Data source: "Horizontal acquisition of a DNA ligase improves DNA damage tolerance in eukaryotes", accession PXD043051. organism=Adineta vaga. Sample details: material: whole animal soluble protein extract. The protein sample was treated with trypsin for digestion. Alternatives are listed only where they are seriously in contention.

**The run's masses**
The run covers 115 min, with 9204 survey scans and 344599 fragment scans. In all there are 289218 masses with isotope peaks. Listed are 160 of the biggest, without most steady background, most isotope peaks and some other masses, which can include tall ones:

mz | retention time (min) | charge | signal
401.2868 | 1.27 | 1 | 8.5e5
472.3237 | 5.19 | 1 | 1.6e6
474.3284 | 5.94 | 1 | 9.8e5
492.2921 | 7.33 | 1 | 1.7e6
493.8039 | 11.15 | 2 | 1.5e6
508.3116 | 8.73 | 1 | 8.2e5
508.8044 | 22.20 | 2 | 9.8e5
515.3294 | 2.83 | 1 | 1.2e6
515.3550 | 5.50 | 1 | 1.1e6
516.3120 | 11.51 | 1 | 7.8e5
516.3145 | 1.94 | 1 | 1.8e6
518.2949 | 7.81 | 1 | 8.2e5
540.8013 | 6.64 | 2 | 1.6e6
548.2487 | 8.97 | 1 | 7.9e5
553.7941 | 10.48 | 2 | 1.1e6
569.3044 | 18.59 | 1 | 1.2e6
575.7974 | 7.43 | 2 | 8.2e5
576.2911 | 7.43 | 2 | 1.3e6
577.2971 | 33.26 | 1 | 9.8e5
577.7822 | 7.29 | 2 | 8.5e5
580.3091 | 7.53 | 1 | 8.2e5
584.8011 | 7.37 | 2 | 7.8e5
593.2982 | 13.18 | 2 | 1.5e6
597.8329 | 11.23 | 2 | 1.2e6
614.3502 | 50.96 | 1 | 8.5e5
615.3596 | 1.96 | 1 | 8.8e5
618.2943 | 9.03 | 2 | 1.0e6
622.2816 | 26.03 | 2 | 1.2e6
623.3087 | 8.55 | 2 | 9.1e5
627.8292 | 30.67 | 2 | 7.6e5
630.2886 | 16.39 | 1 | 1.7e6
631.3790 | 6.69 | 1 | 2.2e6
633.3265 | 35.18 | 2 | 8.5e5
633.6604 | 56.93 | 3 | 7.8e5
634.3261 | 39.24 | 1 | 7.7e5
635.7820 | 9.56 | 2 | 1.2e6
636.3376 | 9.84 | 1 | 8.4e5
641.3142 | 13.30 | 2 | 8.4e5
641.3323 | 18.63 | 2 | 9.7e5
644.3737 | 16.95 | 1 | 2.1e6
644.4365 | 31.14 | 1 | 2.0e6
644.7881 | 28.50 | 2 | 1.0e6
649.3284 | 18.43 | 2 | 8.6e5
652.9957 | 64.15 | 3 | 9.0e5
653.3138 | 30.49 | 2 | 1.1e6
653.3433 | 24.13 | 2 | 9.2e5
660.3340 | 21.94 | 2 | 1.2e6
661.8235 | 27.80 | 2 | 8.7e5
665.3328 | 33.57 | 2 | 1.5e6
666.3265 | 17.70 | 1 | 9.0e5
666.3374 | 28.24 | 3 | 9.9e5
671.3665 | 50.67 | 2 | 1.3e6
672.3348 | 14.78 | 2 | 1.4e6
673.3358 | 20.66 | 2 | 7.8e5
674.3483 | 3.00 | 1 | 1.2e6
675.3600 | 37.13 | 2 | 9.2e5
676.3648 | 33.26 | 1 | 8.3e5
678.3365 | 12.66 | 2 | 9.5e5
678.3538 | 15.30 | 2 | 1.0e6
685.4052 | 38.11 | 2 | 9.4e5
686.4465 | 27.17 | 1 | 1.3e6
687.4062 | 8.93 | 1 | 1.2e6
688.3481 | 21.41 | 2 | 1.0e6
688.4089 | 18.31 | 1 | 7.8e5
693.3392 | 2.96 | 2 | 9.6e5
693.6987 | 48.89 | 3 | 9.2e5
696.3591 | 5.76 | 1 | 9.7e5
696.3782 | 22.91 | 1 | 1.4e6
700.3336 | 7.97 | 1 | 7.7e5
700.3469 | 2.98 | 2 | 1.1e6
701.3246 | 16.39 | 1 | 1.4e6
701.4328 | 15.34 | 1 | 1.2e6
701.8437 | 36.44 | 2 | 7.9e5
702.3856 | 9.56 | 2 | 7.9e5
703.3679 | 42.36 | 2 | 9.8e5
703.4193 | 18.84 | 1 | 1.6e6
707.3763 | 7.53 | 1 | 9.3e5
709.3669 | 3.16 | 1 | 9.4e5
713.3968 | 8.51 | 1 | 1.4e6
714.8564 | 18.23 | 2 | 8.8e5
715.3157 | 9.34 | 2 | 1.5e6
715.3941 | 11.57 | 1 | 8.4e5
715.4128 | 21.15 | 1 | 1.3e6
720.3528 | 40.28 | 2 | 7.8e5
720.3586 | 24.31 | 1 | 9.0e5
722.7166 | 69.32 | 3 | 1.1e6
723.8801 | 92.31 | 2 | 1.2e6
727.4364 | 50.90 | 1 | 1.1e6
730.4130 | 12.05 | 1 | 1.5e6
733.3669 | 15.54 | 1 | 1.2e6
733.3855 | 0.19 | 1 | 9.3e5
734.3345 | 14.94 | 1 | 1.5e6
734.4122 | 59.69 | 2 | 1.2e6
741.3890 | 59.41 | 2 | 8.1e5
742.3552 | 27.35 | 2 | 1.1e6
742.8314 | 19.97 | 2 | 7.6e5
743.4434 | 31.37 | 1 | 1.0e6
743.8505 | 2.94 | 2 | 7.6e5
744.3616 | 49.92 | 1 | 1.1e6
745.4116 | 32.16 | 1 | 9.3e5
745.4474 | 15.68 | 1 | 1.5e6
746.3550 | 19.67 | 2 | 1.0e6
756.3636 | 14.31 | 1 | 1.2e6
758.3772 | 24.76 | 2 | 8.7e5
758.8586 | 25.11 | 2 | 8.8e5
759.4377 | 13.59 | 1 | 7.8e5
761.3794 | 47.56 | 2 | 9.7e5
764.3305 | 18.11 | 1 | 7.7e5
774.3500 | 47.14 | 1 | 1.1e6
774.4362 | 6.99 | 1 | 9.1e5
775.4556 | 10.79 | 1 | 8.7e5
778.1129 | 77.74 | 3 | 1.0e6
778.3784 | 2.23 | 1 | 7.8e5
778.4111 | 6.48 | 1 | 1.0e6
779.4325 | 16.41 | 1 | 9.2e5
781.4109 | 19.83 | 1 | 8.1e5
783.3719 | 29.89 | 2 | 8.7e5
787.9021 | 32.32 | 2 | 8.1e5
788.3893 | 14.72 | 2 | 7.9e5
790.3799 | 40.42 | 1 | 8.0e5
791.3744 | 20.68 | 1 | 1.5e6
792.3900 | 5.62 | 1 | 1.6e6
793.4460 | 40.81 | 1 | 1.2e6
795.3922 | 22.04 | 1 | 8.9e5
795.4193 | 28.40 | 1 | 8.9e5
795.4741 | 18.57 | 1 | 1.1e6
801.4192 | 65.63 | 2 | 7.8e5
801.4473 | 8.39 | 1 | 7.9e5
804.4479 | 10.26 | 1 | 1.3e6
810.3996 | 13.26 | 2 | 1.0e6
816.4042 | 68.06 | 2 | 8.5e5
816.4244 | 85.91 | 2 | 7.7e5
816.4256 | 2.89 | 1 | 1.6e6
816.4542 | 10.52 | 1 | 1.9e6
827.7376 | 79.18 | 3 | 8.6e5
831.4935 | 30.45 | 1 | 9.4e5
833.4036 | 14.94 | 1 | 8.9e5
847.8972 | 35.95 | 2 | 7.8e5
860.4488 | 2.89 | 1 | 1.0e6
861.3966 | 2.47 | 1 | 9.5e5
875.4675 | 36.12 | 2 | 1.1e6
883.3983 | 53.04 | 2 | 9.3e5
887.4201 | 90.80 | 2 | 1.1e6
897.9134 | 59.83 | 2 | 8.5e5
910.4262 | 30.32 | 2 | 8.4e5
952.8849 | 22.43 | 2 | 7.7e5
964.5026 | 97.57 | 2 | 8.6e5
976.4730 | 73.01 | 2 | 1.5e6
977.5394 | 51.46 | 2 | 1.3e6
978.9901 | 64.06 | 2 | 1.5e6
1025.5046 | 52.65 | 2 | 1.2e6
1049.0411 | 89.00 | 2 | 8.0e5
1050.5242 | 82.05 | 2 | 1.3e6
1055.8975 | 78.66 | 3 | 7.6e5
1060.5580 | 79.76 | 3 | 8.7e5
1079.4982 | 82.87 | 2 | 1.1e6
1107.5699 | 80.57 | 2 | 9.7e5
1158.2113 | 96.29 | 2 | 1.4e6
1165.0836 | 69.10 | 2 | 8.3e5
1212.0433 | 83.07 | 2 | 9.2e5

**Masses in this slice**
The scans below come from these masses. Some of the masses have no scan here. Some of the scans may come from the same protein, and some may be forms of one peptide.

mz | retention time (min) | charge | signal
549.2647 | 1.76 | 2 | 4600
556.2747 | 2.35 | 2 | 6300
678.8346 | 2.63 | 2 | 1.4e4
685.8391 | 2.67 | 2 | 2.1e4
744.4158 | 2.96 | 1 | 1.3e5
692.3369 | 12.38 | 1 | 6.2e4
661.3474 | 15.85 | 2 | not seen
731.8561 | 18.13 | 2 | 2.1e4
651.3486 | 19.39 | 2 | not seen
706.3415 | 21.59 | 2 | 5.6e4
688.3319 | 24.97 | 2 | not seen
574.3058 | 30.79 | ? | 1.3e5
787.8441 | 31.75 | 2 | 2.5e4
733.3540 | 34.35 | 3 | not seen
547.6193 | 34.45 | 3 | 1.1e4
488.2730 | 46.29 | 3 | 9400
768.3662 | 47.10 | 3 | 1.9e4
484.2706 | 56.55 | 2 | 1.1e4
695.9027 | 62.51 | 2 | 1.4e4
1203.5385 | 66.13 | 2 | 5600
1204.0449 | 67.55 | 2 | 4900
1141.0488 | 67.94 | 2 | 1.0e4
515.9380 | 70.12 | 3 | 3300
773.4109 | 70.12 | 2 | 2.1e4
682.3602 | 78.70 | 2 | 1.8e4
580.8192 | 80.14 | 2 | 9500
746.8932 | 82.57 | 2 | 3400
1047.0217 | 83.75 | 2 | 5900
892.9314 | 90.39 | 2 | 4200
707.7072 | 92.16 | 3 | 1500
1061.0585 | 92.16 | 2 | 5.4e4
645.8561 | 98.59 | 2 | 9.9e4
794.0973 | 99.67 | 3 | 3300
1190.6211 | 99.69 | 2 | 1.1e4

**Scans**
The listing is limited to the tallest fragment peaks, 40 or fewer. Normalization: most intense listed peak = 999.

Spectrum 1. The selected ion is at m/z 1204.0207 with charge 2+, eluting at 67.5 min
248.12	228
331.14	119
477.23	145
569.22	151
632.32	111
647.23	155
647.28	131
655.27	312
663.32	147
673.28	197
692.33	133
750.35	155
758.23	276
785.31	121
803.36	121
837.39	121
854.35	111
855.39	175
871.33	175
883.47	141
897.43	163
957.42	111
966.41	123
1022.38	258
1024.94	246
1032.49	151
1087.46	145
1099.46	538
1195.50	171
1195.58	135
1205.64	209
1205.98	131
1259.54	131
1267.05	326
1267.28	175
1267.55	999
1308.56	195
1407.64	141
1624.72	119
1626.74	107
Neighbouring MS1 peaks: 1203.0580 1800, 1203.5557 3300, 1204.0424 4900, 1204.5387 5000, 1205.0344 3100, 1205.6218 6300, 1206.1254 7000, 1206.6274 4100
Proposed peptides:
1. FSQEYESIDPGEQFSWENSK	90%
Fragment ions: 1099.46 b9+; 655.27 b5+; 871.33 b7+; 1195.50 precursor-NH3++; 750.35 y6+; 663.32 y5+; 477.23 y4+; 966.41 b8-H2O+; 803.36 y14-H2O++

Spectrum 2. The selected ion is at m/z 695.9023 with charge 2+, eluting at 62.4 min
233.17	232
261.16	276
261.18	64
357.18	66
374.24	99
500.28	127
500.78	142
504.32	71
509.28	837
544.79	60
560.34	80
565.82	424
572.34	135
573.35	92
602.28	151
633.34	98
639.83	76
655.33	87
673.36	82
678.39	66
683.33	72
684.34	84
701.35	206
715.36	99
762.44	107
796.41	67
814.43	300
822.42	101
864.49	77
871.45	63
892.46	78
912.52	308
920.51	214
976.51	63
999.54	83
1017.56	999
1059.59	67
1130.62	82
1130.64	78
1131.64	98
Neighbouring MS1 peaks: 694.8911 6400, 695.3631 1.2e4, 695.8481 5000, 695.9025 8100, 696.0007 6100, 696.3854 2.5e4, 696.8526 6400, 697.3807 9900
Proposed peptides:
1. FLLPGTTTGSVIGK	90%
Fragment ions: 1017.56 y11+; 509.28 y11++; 565.82 y12++; 261.16 b2+; 233.17 a2+; 920.51 y10+; 500.78 y11-H2O++ isotope; 500.28 y11-H2O++; 762.44 y8+; 374.24 b3+; 1131.64 y12+ isotope; 999.54 y11-H2O+; 560.34 y6+; 1130.64 y12+; 357.18 int PGTT

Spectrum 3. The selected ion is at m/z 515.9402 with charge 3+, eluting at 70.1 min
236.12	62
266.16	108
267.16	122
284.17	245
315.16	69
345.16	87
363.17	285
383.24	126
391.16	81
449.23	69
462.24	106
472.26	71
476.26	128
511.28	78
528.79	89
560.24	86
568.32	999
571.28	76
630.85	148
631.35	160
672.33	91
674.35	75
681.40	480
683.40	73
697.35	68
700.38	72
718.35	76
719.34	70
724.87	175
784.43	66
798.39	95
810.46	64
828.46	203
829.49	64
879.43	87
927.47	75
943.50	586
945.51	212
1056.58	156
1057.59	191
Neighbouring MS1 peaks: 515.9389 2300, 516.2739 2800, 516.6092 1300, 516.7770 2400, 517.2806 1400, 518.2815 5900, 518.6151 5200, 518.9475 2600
Proposed peptides:
1. VGEGFIDFIGQVHK	99%
Fragment ions: 568.32 y5+; 943.50 y8+; 681.40 y6+; 284.17 y2+; 828.46 y7+; 1057.59 y9+ isotope; 631.35 y11++ isotope; 1056.58 y9+; 630.85 y11++; 383.24 y3+; 266.16 y2-H2O+; 528.79 y9++; 391.16 int GEGF; 718.35 b7+; 472.26 y8++

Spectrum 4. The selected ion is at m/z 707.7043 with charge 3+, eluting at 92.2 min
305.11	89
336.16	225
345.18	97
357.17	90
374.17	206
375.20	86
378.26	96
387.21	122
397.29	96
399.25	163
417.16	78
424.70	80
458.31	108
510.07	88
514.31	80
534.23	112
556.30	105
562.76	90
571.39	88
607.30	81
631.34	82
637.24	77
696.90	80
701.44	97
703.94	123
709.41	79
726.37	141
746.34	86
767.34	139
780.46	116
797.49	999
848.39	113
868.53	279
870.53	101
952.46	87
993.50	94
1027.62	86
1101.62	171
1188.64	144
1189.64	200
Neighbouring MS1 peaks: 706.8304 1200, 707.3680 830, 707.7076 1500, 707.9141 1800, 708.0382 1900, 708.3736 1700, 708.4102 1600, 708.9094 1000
Proposed peptides:
1. AYTLC(cam)GTPEFLAPEIILGR	90%
Fragment ions: 797.49 y7+; 868.53 y8+; 336.16 b3+; 374.17 int PEF; 399.25 y7++; 767.34 b7+; 780.46 y7-NH3+; 458.31 y4+; 571.39 y5+

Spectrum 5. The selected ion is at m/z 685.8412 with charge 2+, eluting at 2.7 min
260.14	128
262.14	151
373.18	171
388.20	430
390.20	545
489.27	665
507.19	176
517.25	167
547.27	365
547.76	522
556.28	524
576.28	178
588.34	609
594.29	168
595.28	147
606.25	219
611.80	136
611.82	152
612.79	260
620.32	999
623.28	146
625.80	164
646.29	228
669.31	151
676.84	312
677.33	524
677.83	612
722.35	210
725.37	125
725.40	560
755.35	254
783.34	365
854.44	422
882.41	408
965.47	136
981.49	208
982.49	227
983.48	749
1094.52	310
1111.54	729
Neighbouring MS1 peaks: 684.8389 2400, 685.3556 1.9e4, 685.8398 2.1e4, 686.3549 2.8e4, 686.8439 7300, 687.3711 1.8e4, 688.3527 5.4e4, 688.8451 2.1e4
Proposed peptides:
1. MKQEEHVVNEK	99%
Fragment ions: 620.32 y10++; 983.48 y8+; 1111.54 y9+; 489.27 y4+; 677.83 precursor-NH3++ isotope; 588.34 y5+; 725.40 y6+; 390.20 y3+; 556.28 y9++; 677.33 precursor-NH3++; 547.76 y9-NH3++; 388.20 b3+; 854.44 y7+; 882.41 b7+; 547.27 y9-H2O++; 783.34 b6+; 676.84 precursor-H2O++; 1094.52 y9-NH3+; 612.79 b10++; 646.29 b5+; 982.49 b8+ isotope; 981.49 b8+; 373.18 y3-NH3+; 517.25 b4+; 965.47 y8-H2O+; 611.80 y10-NH3++; 260.14 b2+

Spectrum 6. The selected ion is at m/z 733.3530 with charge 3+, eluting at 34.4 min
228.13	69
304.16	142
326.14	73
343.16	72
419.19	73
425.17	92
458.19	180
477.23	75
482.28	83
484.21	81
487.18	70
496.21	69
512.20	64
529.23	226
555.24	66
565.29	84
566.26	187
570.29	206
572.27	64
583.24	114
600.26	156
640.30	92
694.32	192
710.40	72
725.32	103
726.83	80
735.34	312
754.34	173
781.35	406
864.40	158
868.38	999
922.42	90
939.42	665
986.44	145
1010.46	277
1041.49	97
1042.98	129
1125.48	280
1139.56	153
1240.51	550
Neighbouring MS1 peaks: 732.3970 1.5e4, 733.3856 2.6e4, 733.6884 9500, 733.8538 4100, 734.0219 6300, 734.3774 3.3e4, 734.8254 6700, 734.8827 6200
Proposed peptides:
1. IIEDPHHDSITSVNYSNEK	90%
Fragment ions: 939.42 b8-H2O+; 570.29 b10-H2O++; 754.34 y6+; 864.40 y15++; 1139.56 b10-H2O+; 986.44 y17++; 1042.98 y18++; 1041.49 y9+; 640.30 y5+; 922.42 y8-H2O+; 477.23 y4+

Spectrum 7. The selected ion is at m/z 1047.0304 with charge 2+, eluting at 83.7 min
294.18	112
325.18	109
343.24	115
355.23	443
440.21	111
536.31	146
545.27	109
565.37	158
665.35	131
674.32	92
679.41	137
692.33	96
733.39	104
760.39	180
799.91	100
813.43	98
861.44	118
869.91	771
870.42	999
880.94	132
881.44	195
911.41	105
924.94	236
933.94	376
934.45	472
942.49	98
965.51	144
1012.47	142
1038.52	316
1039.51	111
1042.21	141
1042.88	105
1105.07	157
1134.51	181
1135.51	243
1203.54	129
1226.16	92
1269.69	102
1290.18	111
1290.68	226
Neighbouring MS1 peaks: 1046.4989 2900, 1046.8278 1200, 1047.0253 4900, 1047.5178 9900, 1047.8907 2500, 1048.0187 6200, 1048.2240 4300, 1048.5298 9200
Proposed peptides:
1. LLQPINDSSLTDMELEFK	99%
Fragment ions: 870.42 y15++ isotope; 869.91 y15++; 934.45 y16++ isotope; 355.23 b3+; 933.94 y16++; 1038.52 precursor-NH3++; 924.94 y16-H2O++; 565.37 b5+; 536.31 y4+; 1012.47 y8+; 679.41 b6+; 665.35 y5+; 294.18 y2+; 440.21 int PIND; 911.41 y7+

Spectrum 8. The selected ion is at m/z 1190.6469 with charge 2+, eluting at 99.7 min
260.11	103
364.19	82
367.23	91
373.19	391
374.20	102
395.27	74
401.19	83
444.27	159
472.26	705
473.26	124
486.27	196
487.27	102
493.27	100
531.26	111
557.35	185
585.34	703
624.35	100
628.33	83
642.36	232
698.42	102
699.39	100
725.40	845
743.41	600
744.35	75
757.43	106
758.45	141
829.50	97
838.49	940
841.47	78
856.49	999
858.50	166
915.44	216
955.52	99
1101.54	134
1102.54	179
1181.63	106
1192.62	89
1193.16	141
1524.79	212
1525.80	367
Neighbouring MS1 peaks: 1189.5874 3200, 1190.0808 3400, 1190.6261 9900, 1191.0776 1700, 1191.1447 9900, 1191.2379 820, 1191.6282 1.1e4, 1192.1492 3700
Proposed peptides:
1. VC(cam)LVIGTIPNVLSVYEFLSEK	90%
Fragment ions: 856.49 b8+; 838.49 b8-H2O+; 725.40 b7-H2O+; 472.26 b4+; 585.34 b5+; 743.41 b7+; 373.19 b3+; 1525.80 y13+ isotope; 642.36 b6+; 915.44 y7+; 1524.79 y13+; 486.27 int C(cam)LVI; 557.35 a5+; 1102.54 y9+ isotope; 1101.54 y9+; 1181.63 precursor-H2O++; 260.11 b2+; 624.35 b6-H2O+

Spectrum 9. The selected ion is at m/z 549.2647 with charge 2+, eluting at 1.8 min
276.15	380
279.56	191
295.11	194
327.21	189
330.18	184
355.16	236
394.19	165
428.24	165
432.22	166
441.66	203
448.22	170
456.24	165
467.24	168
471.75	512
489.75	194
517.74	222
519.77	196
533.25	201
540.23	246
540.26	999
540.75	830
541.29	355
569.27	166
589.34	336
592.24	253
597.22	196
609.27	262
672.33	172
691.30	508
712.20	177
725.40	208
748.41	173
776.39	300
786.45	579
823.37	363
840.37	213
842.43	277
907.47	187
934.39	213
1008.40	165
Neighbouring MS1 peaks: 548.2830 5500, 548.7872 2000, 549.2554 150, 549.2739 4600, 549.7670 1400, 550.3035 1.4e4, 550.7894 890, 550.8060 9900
Proposed peptides:
1. QEDHVVNEK	90%
Fragment ions: 540.26 precursor-H2O++; 540.75 precursor-NH3++; 691.30 b6-NH3+; 276.15 y2+; 609.27 b5+; 592.24 b5-NH3+; 934.39 b8-NH3+; 725.40 y6+

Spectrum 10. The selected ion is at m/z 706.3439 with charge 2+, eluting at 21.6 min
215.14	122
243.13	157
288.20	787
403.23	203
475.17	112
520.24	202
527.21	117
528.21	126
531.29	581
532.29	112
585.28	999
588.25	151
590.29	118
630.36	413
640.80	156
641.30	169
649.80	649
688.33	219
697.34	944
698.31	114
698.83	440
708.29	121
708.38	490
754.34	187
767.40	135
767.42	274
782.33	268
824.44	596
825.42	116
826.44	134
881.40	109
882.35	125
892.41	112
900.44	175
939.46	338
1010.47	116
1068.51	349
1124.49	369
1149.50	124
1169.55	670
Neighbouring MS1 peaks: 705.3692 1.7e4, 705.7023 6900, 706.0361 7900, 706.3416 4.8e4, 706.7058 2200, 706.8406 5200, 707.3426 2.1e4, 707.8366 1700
Proposed peptides:
1. IETEDGHVQDIR	99%
Fragment ions: 585.28 y10++; 697.34 precursor-H2O++; 288.20 y2+; 1169.55 y10+; 649.80 y11++; 824.44 y7+; 531.29 y4+; 630.36 y5+; 1124.49 b10+; 1068.51 y9+; 939.46 y8+; 767.42 y6+; 782.33 b7+; 403.23 y3+; 754.34 a7+; 641.30 y11-H2O++ isotope; 243.13 b2+; 640.80 y11-H2O++; 588.25 b5+; 215.14 a2+; 475.17 int ETED; 881.40 b8+

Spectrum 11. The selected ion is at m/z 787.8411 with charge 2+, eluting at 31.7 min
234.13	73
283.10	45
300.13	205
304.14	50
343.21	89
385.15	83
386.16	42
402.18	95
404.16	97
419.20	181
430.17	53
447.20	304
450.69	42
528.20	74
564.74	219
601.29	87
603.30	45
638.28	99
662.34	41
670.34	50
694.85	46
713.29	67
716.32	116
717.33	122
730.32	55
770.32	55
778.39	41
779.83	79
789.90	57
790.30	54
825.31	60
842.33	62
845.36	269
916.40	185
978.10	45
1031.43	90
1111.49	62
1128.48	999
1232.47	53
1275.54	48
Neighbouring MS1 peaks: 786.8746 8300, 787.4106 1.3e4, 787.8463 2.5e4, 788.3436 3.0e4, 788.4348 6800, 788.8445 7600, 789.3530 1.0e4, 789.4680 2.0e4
Proposed peptides:
1. ANNFPDAEDEEPAR	99%
Fragment ions: 1128.48 y10+; 447.20 b4+; 845.36 y7+; 564.74 y10++; 300.13 b3+; 916.40 y8+; 419.20 a4+; 716.32 y6+; 638.28 y11++; 1031.43 y9+; 343.21 y3+; 601.29 y5+; 528.20 int PDAED; 713.29 b7-NH3+; 842.33 b8-NH3+; 730.32 b7+; 430.17 b4-NH3+; 1232.47 b11+; 1275.54 y11+; 283.10 b3-NH3+

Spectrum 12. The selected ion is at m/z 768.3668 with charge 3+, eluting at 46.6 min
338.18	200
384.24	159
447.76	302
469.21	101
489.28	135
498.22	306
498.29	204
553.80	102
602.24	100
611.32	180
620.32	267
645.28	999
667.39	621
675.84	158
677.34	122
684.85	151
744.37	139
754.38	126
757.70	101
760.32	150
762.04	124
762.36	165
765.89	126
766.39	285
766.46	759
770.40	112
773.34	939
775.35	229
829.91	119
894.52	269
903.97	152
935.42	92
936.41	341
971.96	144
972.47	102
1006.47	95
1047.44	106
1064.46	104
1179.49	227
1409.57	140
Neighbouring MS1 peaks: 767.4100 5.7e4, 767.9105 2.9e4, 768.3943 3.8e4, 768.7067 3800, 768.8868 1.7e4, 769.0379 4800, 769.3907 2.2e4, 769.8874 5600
Proposed peptides:
1. TQRPALVQTEDQYQFC(cam)YR	99%
Fragment ions: 645.28 y4+; 773.34 y5+; 766.46 b7+; 667.39 b6+; 936.41 y6+; 498.22 y3+; 447.76 b8++; 894.52 b8+; 620.32 b11++; 1179.49 y8+; 498.29 b9++; 338.18 y2+; 611.32 b11-H2O++; 762.36 precursor-H2O+++; 675.84 b12-NH3++; 760.32 y11-H2O++; 1409.57 y10+; 489.28 b9-H2O++; 829.91 b14++; 1047.44 y7-NH3+; 1064.46 y7+; 553.80 b10-H2O++

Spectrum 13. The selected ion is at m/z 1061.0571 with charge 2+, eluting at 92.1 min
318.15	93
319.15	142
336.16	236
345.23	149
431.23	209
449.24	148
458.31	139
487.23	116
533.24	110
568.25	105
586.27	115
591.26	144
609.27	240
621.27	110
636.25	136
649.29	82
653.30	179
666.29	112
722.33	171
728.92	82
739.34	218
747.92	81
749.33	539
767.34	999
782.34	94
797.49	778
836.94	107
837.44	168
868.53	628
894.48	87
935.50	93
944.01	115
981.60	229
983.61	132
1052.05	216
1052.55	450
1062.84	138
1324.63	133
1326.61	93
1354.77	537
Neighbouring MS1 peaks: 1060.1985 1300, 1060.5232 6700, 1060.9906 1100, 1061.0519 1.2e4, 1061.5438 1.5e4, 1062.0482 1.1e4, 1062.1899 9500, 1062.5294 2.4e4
Same neutral mass as scan 4, in a different charge state and at about the same time. The peaks in common include scan 4's b3+, b7+, y4+, y7+ and y8+.
Proposed peptides:
1. AYTLC(cam)GTPEFLAPEIILGR	99%
Fragment ions: 767.34 b7+; 797.49 y7+; 868.53 y8+; 749.33 b7-H2O+; 1354.77 y12+; 1052.55 precursor-NH3++; 609.27 b5+; 336.16 b3+; 981.60 y9+; 739.34 a7+; 1052.05 precursor-H2O++; 431.23 b4-H2O+; 837.44 y15++ isotope; 345.23 y3+; 449.24 b4+; 591.26 b5-H2O+; 458.31 y4+; 1324.63 b12+; 944.01 y17++; 666.29 b6+; 836.94 y15++; 318.15 b3-H2O+; 935.50 y17-NH3++; 747.92 y14-H2O++

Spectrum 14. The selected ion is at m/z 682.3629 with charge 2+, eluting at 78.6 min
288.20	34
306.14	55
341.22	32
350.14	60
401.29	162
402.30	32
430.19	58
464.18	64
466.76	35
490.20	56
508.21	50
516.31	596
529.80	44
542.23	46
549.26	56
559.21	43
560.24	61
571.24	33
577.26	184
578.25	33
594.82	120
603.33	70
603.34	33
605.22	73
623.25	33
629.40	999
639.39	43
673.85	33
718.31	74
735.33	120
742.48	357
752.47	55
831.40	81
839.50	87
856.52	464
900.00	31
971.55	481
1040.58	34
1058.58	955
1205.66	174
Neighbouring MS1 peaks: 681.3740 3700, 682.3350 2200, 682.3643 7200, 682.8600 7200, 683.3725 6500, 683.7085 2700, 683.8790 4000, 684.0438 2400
Proposed peptides:
1. SAFSDNLID(me)VIR	55%
2. SAFSDNLIDVIR(me)	30%
The fragments leave the site open.
Fragment ions (first sequence): 629.40 y5+; 1058.58 y9+; 516.31 y4+; 971.55 y8+; 856.52 y7+; 742.48 y6+; 1205.66 y10+; 594.82 y10-NH3++; 735.33 b7+; 839.50 y7-NH3+; 718.31 b7-NH3+; 605.22 b6-NH3+; 603.33 y10++; 464.18 int FSDN; 430.19 int SDNL; 490.20 b5-H2O+; 306.14 b3+; 508.21 b5+; 529.80 y9++; 1040.58 y9-H2O+; 288.20 y2+; 673.85 precursor-NH3++; 341.22 int NLI

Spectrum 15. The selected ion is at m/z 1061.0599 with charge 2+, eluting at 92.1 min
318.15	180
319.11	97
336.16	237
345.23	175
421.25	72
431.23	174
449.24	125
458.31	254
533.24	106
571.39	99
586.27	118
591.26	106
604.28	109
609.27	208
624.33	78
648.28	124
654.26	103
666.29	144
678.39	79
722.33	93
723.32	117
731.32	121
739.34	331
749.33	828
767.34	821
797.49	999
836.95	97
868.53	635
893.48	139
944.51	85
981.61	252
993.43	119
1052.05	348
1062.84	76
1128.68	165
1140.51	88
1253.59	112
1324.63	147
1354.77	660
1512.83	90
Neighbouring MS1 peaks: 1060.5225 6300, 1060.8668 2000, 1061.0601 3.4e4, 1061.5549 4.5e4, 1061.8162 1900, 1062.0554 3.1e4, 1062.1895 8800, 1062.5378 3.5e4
The same precursor as scan 13 and at about the same time. Shared peaks include that scan's b12+, y3+, y4+, y7+, y8+, y9+, y12+ and y15++.
Proposed peptides:
1. AYTLC(cam)GTPEFLAPEIILGR	99%
Fragment ions: 797.49 y7+; 749.33 b7-H2O+; 767.34 b7+; 1354.77 y12+; 868.53 y8+; 1052.05 precursor-H2O++; 739.34 a7+; 458.31 y4+; 981.61 y9+; 336.16 b3+; 609.27 b5+; 318.15 b3-H2O+; 345.23 y3+; 431.23 b4-H2O+; 1128.68 y10+; 1324.63 b12+; 666.29 b6+; 893.48 y16++; 449.24 b4+; 648.28 b6-H2O+; 993.43 b9+; 1253.59 b11+; 591.26 b5-H2O+; 571.39 y5+; 319.11 int C(cam)GT; 836.95 y15++; 1512.83 y14+; 1140.51 b10+; 421.25 a4+

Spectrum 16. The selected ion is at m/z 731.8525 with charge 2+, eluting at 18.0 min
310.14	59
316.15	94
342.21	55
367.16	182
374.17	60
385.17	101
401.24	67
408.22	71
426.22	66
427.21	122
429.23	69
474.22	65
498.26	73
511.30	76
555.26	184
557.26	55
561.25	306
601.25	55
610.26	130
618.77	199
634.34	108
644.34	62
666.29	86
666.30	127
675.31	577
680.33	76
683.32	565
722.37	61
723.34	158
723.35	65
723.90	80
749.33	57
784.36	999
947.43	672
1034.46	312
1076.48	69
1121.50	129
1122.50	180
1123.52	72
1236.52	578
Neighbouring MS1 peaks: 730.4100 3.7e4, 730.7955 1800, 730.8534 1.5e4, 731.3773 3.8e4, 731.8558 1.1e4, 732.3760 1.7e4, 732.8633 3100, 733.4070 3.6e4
Proposed peptides:
1. ILDSSYTQENHR	99%
Fragment ions: 784.36 y6+; 947.43 y7+; 1236.52 y10+; 675.31 y11++; 683.32 y5+; 1034.46 y8+; 561.25 y9++; 618.77 y10++; 555.26 y4+; 723.34 precursor-NH3++; 610.26 y10-NH3++; 1121.50 y9+; 666.30 y11-H2O++; 316.15 int LDS; 666.29 y5-NH3+; 429.23 b4+; 401.24 a4+; 426.22 y3+; 474.22 y7++

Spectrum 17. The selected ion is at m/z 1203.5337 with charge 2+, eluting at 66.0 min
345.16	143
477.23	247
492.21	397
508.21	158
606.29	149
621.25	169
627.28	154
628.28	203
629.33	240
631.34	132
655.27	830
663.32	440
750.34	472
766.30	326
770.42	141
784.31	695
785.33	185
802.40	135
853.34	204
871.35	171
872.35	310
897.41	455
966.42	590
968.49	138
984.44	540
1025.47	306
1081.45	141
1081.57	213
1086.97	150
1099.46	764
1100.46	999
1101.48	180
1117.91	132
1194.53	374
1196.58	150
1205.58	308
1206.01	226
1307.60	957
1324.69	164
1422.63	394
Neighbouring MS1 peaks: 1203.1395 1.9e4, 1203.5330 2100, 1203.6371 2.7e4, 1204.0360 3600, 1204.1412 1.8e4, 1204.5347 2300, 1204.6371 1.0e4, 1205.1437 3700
Proposed peptides:
1. FSQEYESIDPGQQFSWENSK	99%
Fragment ions: 1100.46 b9+ isotope; 1307.60 y11+; 655.27 b5+; 1099.46 b9+; 784.31 b6+; 966.42 b8-H2O+; 984.44 b8+; 750.34 y6+; 897.41 y7+; 663.32 y5+; 492.21 b4+; 1422.63 y12+; 1194.53 precursor-H2O++; 766.30 b6-H2O+; 1025.47 y8+; 477.23 y4+; 853.34 b7-H2O+; 871.35 b7+; 627.28 a5+; 345.16 b3-H2O+; 1081.45 b9-H2O+

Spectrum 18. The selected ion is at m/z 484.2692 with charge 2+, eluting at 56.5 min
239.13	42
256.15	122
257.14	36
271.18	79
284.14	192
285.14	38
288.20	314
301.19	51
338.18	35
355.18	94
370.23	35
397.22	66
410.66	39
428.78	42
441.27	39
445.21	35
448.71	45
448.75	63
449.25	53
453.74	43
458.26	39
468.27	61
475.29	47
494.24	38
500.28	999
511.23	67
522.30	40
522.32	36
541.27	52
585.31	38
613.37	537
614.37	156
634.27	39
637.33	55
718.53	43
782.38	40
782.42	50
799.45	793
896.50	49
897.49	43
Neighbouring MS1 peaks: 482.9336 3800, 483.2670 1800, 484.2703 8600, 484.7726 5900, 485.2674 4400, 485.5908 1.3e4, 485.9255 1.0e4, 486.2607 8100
Proposed peptides:
1. APWIPDIR	99%
Fragment ions: 500.28 y4+; 799.45 y6+; 613.37 y5+; 288.20 y2+; 284.14 int PW; 256.15 int PW-CO; 355.18 b3+; 271.18 y2-NH3+; 397.22 int PWI; 448.75 y7++; 468.27 b4+; 782.42 y6-NH3+; 896.50 y7+

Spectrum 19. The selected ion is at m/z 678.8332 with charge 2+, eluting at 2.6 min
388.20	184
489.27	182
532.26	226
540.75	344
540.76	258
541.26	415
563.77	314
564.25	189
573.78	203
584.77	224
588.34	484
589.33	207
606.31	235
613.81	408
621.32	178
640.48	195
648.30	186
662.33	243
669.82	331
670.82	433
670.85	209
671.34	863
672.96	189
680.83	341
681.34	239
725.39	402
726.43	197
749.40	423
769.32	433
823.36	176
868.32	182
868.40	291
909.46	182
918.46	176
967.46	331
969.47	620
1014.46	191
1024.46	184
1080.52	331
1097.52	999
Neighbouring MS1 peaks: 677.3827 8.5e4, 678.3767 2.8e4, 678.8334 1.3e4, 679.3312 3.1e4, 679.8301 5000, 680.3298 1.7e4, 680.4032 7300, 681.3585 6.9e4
Proposed peptides:
1. MKQEDHVVNEK	99%
Fragment ions: 1097.52 y9+; 969.47 y8+; 588.34 y5+; 769.32 b6+; 541.26 b9++; 725.39 y6+; 540.75 y9-NH3++; 669.82 precursor-H2O++; 967.46 b8+; 868.40 b7+; 532.26 b9-H2O++; 388.20 b3+; 489.27 y4+

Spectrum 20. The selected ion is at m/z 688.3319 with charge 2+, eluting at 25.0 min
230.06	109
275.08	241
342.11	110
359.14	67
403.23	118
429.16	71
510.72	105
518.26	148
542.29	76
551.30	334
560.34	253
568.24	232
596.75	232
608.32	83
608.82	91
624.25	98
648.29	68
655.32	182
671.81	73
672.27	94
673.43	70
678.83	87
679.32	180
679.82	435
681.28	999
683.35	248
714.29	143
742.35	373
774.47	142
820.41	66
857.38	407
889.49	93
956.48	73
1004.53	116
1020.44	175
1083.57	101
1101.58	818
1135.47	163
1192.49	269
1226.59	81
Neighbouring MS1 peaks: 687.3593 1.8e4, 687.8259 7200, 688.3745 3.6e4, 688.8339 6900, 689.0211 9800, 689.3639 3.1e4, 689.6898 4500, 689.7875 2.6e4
Proposed peptides:
1. C(cam)NPDDTIGDLKK	99%
Fragment ions: 1101.58 y10+; 679.82 precursor-NH3++; 551.30 y10++; 560.34 y5+; 275.08 b2+; 679.32 precursor-H2O++; 774.47 y7+; 1004.53 y9+; 1083.57 y10-H2O+; 889.49 y8+; 608.82 y11++ isotope; 608.32 y11++; 542.29 y10-H2O++; 429.16 int PDDT; 673.43 y6+

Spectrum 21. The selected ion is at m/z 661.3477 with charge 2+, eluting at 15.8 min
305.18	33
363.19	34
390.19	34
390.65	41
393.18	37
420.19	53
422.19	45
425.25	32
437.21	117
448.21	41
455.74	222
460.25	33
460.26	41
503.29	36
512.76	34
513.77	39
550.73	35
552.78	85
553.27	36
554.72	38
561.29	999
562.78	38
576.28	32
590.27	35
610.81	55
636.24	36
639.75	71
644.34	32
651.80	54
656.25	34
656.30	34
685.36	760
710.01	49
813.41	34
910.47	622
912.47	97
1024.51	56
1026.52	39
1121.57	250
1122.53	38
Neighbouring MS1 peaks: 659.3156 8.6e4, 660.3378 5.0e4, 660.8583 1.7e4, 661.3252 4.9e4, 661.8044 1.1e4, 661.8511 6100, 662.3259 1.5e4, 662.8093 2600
Proposed peptides: unknown

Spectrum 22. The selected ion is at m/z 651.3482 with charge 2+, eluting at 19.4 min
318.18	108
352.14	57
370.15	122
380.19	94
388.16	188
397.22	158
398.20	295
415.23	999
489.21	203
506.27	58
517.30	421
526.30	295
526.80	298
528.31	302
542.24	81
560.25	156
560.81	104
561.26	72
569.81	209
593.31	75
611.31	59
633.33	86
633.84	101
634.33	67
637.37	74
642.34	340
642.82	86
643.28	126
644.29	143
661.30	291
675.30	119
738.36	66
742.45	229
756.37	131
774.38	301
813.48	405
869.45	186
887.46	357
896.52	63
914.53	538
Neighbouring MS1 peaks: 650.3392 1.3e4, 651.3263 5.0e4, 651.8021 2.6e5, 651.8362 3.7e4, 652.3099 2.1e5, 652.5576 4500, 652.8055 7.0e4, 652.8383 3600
Proposed peptides:
1. YAHTTTVLPNGK	80%
Fragment ions: 415.23 y4+; 887.46 b8+; 642.34 precursor-H2O++; 528.31 y5+; 774.38 b7+; 398.20 y4-NH3+; 569.81 y11++; 869.45 b8-H2O+; 397.22 y4-H2O+; 756.37 b7-H2O+; 675.30 b6+; 318.18 y3+; 560.81 y11-H2O++

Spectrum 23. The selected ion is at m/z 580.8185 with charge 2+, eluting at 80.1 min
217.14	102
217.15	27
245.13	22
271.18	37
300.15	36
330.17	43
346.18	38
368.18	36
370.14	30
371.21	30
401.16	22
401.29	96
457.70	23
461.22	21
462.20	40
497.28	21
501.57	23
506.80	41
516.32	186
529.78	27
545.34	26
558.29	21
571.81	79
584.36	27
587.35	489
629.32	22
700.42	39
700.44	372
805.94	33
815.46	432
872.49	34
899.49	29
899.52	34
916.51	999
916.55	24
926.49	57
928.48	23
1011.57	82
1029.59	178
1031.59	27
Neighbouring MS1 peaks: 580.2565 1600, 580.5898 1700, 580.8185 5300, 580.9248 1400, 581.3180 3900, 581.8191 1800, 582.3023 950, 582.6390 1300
Proposed peptides:
1. MLTDLADILR	99%
Fragment ions: 916.51 y8+; 587.35 y5+; 815.46 y7+; 700.44 y6+; 516.32 y4+; 1029.59 y9+; 217.14 a2+; 401.29 y3+; 1011.57 y9-H2O+; 571.81 precursor-H2O++; 330.17 int LTD; 346.18 b3+; 271.18 y2-NH3+; 300.15 int DLA; 899.49 y8-NH3+; 245.13 b2+

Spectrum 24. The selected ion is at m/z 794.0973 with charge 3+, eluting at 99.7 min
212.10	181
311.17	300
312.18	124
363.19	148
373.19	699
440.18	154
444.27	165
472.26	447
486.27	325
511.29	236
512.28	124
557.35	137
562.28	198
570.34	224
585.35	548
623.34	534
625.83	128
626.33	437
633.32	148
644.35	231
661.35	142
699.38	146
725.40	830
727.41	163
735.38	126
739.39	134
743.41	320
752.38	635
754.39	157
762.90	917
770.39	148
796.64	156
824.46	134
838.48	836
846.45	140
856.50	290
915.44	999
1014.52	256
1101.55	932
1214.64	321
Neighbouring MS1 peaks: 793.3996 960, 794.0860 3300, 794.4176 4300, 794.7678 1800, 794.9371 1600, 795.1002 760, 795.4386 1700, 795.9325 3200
Same neutral mass as scan 8, at another charge and at about the same time. The peaks in common include that scan's b3+, b4+, b5+, b7+, b8+, y7+ and y9+.
Proposed peptides:
1. VC(cam)LVIGTIPNVLSVYEFLSEK	99%
Fragment ions: 915.44 y7+; 1101.55 y9+; 762.90 y13++; 838.48 b8-H2O+; 725.40 b7-H2O+; 373.19 b3+; 752.38 y6+; 585.35 b5+; 623.34 y5+; 472.26 b4+; 486.27 int C(cam)LVI; 1214.64 y10+; 743.41 b7+; 311.17 int PNV; 856.50 b8+; 1014.52 y8+; 511.29 int PNVLS; 212.10 int PN; 444.27 a4+; 754.39 y13-NH3++; 440.18 int YEF; 363.19 y3+; 557.35 a5+; 312.18 y5++

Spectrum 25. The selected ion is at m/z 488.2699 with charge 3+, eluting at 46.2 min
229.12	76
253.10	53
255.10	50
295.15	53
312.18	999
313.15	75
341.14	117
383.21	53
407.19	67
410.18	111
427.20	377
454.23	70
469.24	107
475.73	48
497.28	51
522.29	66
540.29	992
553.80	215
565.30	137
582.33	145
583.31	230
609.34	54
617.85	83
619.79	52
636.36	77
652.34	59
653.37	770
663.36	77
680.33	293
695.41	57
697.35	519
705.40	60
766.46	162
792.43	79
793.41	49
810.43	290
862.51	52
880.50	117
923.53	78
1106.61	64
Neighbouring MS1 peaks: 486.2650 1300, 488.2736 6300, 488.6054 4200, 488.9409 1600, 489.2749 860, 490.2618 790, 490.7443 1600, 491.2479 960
Proposed peptides:
1. DLKPENLLIDRH	99%
Fragment ions: 312.18 y2+; 540.29 y4+; 653.37 y5+; 697.35 b6+; 427.20 y3+; 680.33 b6-NH3+; 810.43 b7+; 583.31 b5+; 553.80 y9++; 766.46 y6+; 565.30 b5-H2O+; 341.14 int PEN; 880.50 y7+; 410.18 y3-NH3+; 469.24 int KPEN; 617.85 y10++; 792.43 b7-H2O+; 923.53 b8+; 636.36 y5-NH3+; 229.12 b2+; 454.23 int PENL; 522.29 y4-H2O+; 1106.61 y9+; 609.34 y10-NH3++; 295.15 y2-NH3+; 793.41 b7-NH3+

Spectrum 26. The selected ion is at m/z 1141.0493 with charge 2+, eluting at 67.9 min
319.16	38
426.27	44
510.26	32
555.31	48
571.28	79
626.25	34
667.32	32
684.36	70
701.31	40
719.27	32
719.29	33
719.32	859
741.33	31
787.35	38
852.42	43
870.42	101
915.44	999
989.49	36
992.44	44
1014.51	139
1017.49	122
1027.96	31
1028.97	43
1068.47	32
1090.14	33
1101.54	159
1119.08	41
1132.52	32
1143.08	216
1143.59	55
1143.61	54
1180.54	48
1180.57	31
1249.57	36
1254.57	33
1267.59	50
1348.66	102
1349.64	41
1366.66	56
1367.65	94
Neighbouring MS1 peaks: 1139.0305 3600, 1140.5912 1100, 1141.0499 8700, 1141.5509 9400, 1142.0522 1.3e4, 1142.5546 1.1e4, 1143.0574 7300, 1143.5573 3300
Proposed peptides:
1. LLAQEEGEFYSVPVPSDEGSK	99%
Fragment ions: 915.44 y9+; 719.32 y7+; 1101.54 y11+; 1014.51 y10+; 1017.49 b9+; 1348.66 b12-H2O+; 870.42 b8+; 684.36 b6+; 1366.66 b12+; 1267.59 b11+; 555.31 b5+; 1180.54 b10+; 426.27 b4+; 992.44 y18++; 852.42 b8-H2O+; 1349.64 b12-NH3+; 701.31 y7-H2O+; 1249.57 b11-H2O+; 667.32 b6-NH3+; 1027.96 y19++

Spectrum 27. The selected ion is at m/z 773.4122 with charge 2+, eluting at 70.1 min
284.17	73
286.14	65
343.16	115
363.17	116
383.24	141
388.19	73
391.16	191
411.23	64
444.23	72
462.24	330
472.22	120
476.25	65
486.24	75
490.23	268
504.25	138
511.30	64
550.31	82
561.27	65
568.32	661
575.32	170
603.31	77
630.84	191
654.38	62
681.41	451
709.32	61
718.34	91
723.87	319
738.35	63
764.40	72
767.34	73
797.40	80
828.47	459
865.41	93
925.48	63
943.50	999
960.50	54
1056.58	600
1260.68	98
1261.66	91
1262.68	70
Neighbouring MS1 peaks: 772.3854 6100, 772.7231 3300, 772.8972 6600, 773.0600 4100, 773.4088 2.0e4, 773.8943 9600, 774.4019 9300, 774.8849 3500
Same neutral mass as scan 3, at another charge and at about the same time. Recurring here: that scan's y2+, y3+, y5+, y6+, y7+, y8+, y9+ and y11++.
Proposed peptides:
1. VGEGFIDFIGQVHK	99%
Fragment ions: 943.50 y8+; 568.32 y5+; 1056.58 y9+; 828.47 y7+; 681.41 y6+; 462.24 a5+; 723.87 y13++; 490.23 b5+; 630.84 y11++; 391.16 int GEGF; 575.32 a6+; 383.24 y3+; 472.22 b5-H2O+; 343.16 b4+; 1260.68 y11+; 865.41 b8+; 718.34 b7+; 603.31 b6+; 284.17 y2+; 764.40 precursor-H2O++; 286.14 b3+; 511.30 y4+; 925.48 y8-H2O+

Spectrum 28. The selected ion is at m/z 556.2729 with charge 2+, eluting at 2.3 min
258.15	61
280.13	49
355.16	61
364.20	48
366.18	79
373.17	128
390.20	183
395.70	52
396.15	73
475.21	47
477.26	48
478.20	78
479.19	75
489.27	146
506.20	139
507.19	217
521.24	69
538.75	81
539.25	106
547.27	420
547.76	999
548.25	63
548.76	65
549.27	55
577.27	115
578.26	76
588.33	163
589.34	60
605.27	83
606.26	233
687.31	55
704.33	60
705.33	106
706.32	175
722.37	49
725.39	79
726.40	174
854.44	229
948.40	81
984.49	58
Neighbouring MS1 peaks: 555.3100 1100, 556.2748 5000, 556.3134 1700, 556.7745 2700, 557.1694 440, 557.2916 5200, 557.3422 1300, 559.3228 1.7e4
Relative to scan 5, the neutral mass is about 259.14 Da lighter. The peaks in common include scan 5's y3+, y4+, y5+, y6+ and y7+.
Proposed peptides:
1. QEEHVVNEK	98%
Fragment ions: 547.76 precursor-NH3++; 547.27 precursor-H2O++; 606.26 b5-NH3+; 854.44 y7+; 507.19 b4-NH3+; 390.20 y3+; 588.33 y5+; 489.27 y4+; 506.20 b4-H2O+; 373.17 y3-NH3+; 705.33 b6-NH3+; 605.27 b5-H2O+; 948.40 b8-NH3+; 366.18 int EHV; 725.39 y6+; 396.15 int EEH; 258.15 y2-H2O+; 704.33 b6-H2O+

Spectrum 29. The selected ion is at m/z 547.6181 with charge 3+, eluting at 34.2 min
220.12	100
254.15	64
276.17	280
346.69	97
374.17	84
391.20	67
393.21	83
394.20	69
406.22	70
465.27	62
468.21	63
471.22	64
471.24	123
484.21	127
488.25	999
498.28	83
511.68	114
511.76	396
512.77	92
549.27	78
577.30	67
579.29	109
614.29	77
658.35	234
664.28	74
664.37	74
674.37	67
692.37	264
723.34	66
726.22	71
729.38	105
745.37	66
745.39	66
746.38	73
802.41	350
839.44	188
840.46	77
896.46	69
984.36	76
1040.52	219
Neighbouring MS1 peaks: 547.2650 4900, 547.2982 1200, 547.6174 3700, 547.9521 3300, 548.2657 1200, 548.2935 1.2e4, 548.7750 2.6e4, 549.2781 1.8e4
Proposed peptides: unknown

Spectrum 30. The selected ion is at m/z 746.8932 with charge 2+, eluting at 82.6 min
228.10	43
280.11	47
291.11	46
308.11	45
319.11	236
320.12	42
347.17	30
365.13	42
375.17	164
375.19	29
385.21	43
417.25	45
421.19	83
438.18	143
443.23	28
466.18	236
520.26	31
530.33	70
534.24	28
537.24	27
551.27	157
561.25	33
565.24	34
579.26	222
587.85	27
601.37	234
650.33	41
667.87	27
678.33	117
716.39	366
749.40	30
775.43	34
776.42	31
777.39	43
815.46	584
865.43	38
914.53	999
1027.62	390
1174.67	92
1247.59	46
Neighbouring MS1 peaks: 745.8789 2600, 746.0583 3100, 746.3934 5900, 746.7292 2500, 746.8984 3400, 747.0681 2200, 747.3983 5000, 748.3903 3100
Proposed peptides:
1. TGC(cam)FIVVDALLER	99%
Fragment ions: 914.53 y8+; 815.46 y7+; 1027.62 y9+; 716.39 y6+; 319.11 b3+; 466.18 b4+; 601.37 y5+; 579.26 b5+; 551.27 a5+; 438.18 a4+; 678.33 b6+; 1174.67 y10+; 421.19 int C(cam)FI; 530.33 y4+; 280.11 int C(cam)F-CO; 291.11 a3+; 308.11 int C(cam)F; 417.25 y3+; 777.39 b7+; 365.13 int GC(cam)F; 650.33 a6+; 561.25 b5-H2O+; 520.26 int C(cam)FIV; 587.85 y10++; 667.87 y11++

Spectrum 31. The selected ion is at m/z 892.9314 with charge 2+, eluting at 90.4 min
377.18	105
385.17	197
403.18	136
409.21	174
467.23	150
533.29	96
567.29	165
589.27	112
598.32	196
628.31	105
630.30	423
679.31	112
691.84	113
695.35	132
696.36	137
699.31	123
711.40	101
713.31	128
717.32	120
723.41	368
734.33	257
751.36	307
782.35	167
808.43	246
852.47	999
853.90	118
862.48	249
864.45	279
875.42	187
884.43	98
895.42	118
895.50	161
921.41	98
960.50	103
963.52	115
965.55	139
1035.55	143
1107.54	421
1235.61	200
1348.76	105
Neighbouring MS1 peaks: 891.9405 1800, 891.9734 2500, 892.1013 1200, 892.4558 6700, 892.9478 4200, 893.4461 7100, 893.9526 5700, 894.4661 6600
Proposed peptides:
1. VDSTFGAGWLDQVFDK	90%
Fragment ions: 1107.54 y9+; 751.36 y6+; 864.45 y7+; 734.33 y6-NH3+; 1235.61 y11+; 385.17 b4-H2O+; 409.21 y3+; 403.18 b4+; 717.32 b8-H2O+; 691.84 y12++; 589.27 b6-H2O+; 377.18 int TFGA; 921.41 b9+

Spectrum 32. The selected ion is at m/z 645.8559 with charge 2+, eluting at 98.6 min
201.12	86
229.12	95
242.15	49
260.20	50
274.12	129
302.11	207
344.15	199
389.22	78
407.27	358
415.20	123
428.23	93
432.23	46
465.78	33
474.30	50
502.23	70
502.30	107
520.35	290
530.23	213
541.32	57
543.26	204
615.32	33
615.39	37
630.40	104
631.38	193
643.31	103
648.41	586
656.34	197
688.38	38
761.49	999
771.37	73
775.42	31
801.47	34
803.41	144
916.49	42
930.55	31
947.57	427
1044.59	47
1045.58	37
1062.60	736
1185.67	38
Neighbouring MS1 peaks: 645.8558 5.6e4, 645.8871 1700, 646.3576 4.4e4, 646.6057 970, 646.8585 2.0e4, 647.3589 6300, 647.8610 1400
Proposed peptides:
1. DIDWLQIFLK	99%
Fragment ions: 761.49 y6+; 1062.60 y8+; 648.41 y5+; 947.57 y7+; 407.27 y3+; 520.35 y4+; 530.23 b4+; 302.11 int DW; 543.26 int DWLQ; 344.15 b3+; 631.38 y5-NH3+; 274.12 int DW-CO; 415.20 int IDW; 502.30 int LQIF; 643.31 b5+; 229.12 b2+; 428.23 int WLQ; 201.12 a2+; 389.22 int QIF; 771.37 b6+; 502.23 a4+; 541.32 int WLQI; 260.20 y2+; 242.15 int LQ; 1044.59 y8-H2O+; 1045.58 y8-NH3+; 465.78 y7-NH3++; 615.32 a5+; 930.55 y7-NH3+

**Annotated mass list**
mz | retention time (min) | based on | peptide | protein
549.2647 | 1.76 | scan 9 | QEDHVVNEK | Uncharacterized protein (A0A813U2K2)
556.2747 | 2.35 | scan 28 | QEEHVVNEK | a variant or close relative of Uncharacterized protein (A0A813U2K2)
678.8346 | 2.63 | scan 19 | MKQEDHVVNEK | Uncharacterized protein (A0A813U2K2)
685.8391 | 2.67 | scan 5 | MKQEEHVVNEK | a variant or close relative of Uncharacterized protein (A0A813U2K2)
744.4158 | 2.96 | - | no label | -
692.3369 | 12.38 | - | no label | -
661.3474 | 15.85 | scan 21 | no label | -
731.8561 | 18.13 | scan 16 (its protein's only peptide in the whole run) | ILDSSYTQENHR | Uncharacterized protein (A0A814T7H9) (rests on one peptide)
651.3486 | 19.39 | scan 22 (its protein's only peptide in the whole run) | YAHTTTVLPNGK (uncertain) | Uncharacterized protein (A0A815GEX4), if the peptide is right (rests on one peptide)
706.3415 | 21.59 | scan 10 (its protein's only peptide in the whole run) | IETEDGHVQDIR | Uncharacterized protein (A0A816HJ77) (rests on one peptide)
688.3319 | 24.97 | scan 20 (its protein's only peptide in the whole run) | C(cam)NPDDTIGDLKK | Ubiquitin-like protein 5 (A0A814HH25) (rests on one peptide)
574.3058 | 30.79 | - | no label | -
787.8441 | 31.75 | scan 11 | ANNFPDAEDEEPAR | Uncharacterized protein (A0A813U2K2)
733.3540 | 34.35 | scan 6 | IIEDPHHDSITSVNYSNEK | a variant or close relative of K Homology domain-containing protein (A0A814Z8J3)
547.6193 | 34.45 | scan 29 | no label | -
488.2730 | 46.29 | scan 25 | DLKPENLLIDRH | Uncharacterized protein (A0A813U2K2)
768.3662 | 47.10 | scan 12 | TQRPALVQTEDQYQFC(cam)YR | Protein-tyrosine-phosphatase (A0A814Y9A1)
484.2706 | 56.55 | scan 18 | APWIPDIR | a variant or close relative of Uncharacterized protein (A0A813U2K2)
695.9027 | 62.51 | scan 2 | FLLPGTTTGSVIGK | K Homology domain-containing protein (A0A814Z8J3)
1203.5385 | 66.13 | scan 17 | FSQEYESIDPGQQFSWENSK | Protein-tyrosine-phosphatase (A0A814Y9A1)
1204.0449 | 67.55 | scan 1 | FSQEYESIDPGEQFSWENSK | Protein-tyrosine-phosphatase (A0A814Y9A1) (or a close relative)
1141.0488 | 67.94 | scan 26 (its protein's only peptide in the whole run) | LLAQEEGEFYSVPVPSDEGSK | protein kinase C (A0A816ED88) (rests on one peptide)
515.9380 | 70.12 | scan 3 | VGEGFIDFIGQVHK | Protein-tyrosine-phosphatase (A0A814Y9A1)
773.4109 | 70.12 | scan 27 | VGEGFIDFIGQVHK | Protein-tyrosine-phosphatase (A0A814Y9A1)
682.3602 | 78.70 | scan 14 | SAFSDNLID(me)VIR (site uncertain) | Uncharacterized protein (A0A813U2K2)
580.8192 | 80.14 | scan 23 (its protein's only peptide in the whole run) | MLTDLADILR | N-acetylmuramoyl-L-alanine amidase domain-containing protein (A0A815MM63) (rests on one peptide)
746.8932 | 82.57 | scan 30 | TGC(cam)FIVVDALLER | Protein-tyrosine-phosphatase (A0A814Y9A1)
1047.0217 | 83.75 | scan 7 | LLQPINDSSLTDMELEFK | Protein-tyrosine-phosphatase (A0A814Y9A1)
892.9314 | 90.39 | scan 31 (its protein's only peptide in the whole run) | VDSTFGAGWLDQVFDK | Uncharacterized protein (A0A814H6J7) (rests on one peptide)
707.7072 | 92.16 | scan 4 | AYTLC(cam)GTPEFLAPEIILGR | Uncharacterized protein (A0A813U2K2)
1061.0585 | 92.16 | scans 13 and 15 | AYTLC(cam)GTPEFLAPEIILGR | Uncharacterized protein (A0A813U2K2)
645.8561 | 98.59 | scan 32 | DIDWLQIFLK | Uncharacterized protein (A0A813U2K2)
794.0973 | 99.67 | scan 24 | VC(cam)LVIGTIPNVLSVYEFLSEK | K Homology domain-containing protein (A0A814Z8J3)
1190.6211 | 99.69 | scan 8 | VC(cam)LVIGTIPNVLSVYEFLSEK | K Homology domain-containing protein (A0A814Z8J3)

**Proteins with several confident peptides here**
- Scans 1, 3, 7, 12, 17, 27 and 30: 6 peptides of Protein-tyrosine-phosphatase (EDS130_LOCUS26689, A0A814Y9A1, Adineta ricciae). These scans cover residues 689-708, 892-904, 964-981, 1148-1161 and 1213-1230 of its 1245 residues. 1 of the peptides could also come from a close relative.
- Scans 2, 6, 8 and 24: 3 peptides of K Homology domain-containing protein (EDS130_LOCUS27389, A0A814Z8J3, Adineta ricciae) or of its close relatives.
- Scans 4, 5, 9, 11, 13, 14, 15, 18, 19, 25, 28 and 32: 10 peptides of Uncharacterized protein (EDS130_LOCUS5806, A0A813U2K2, Adineta ricciae) or of its close relatives.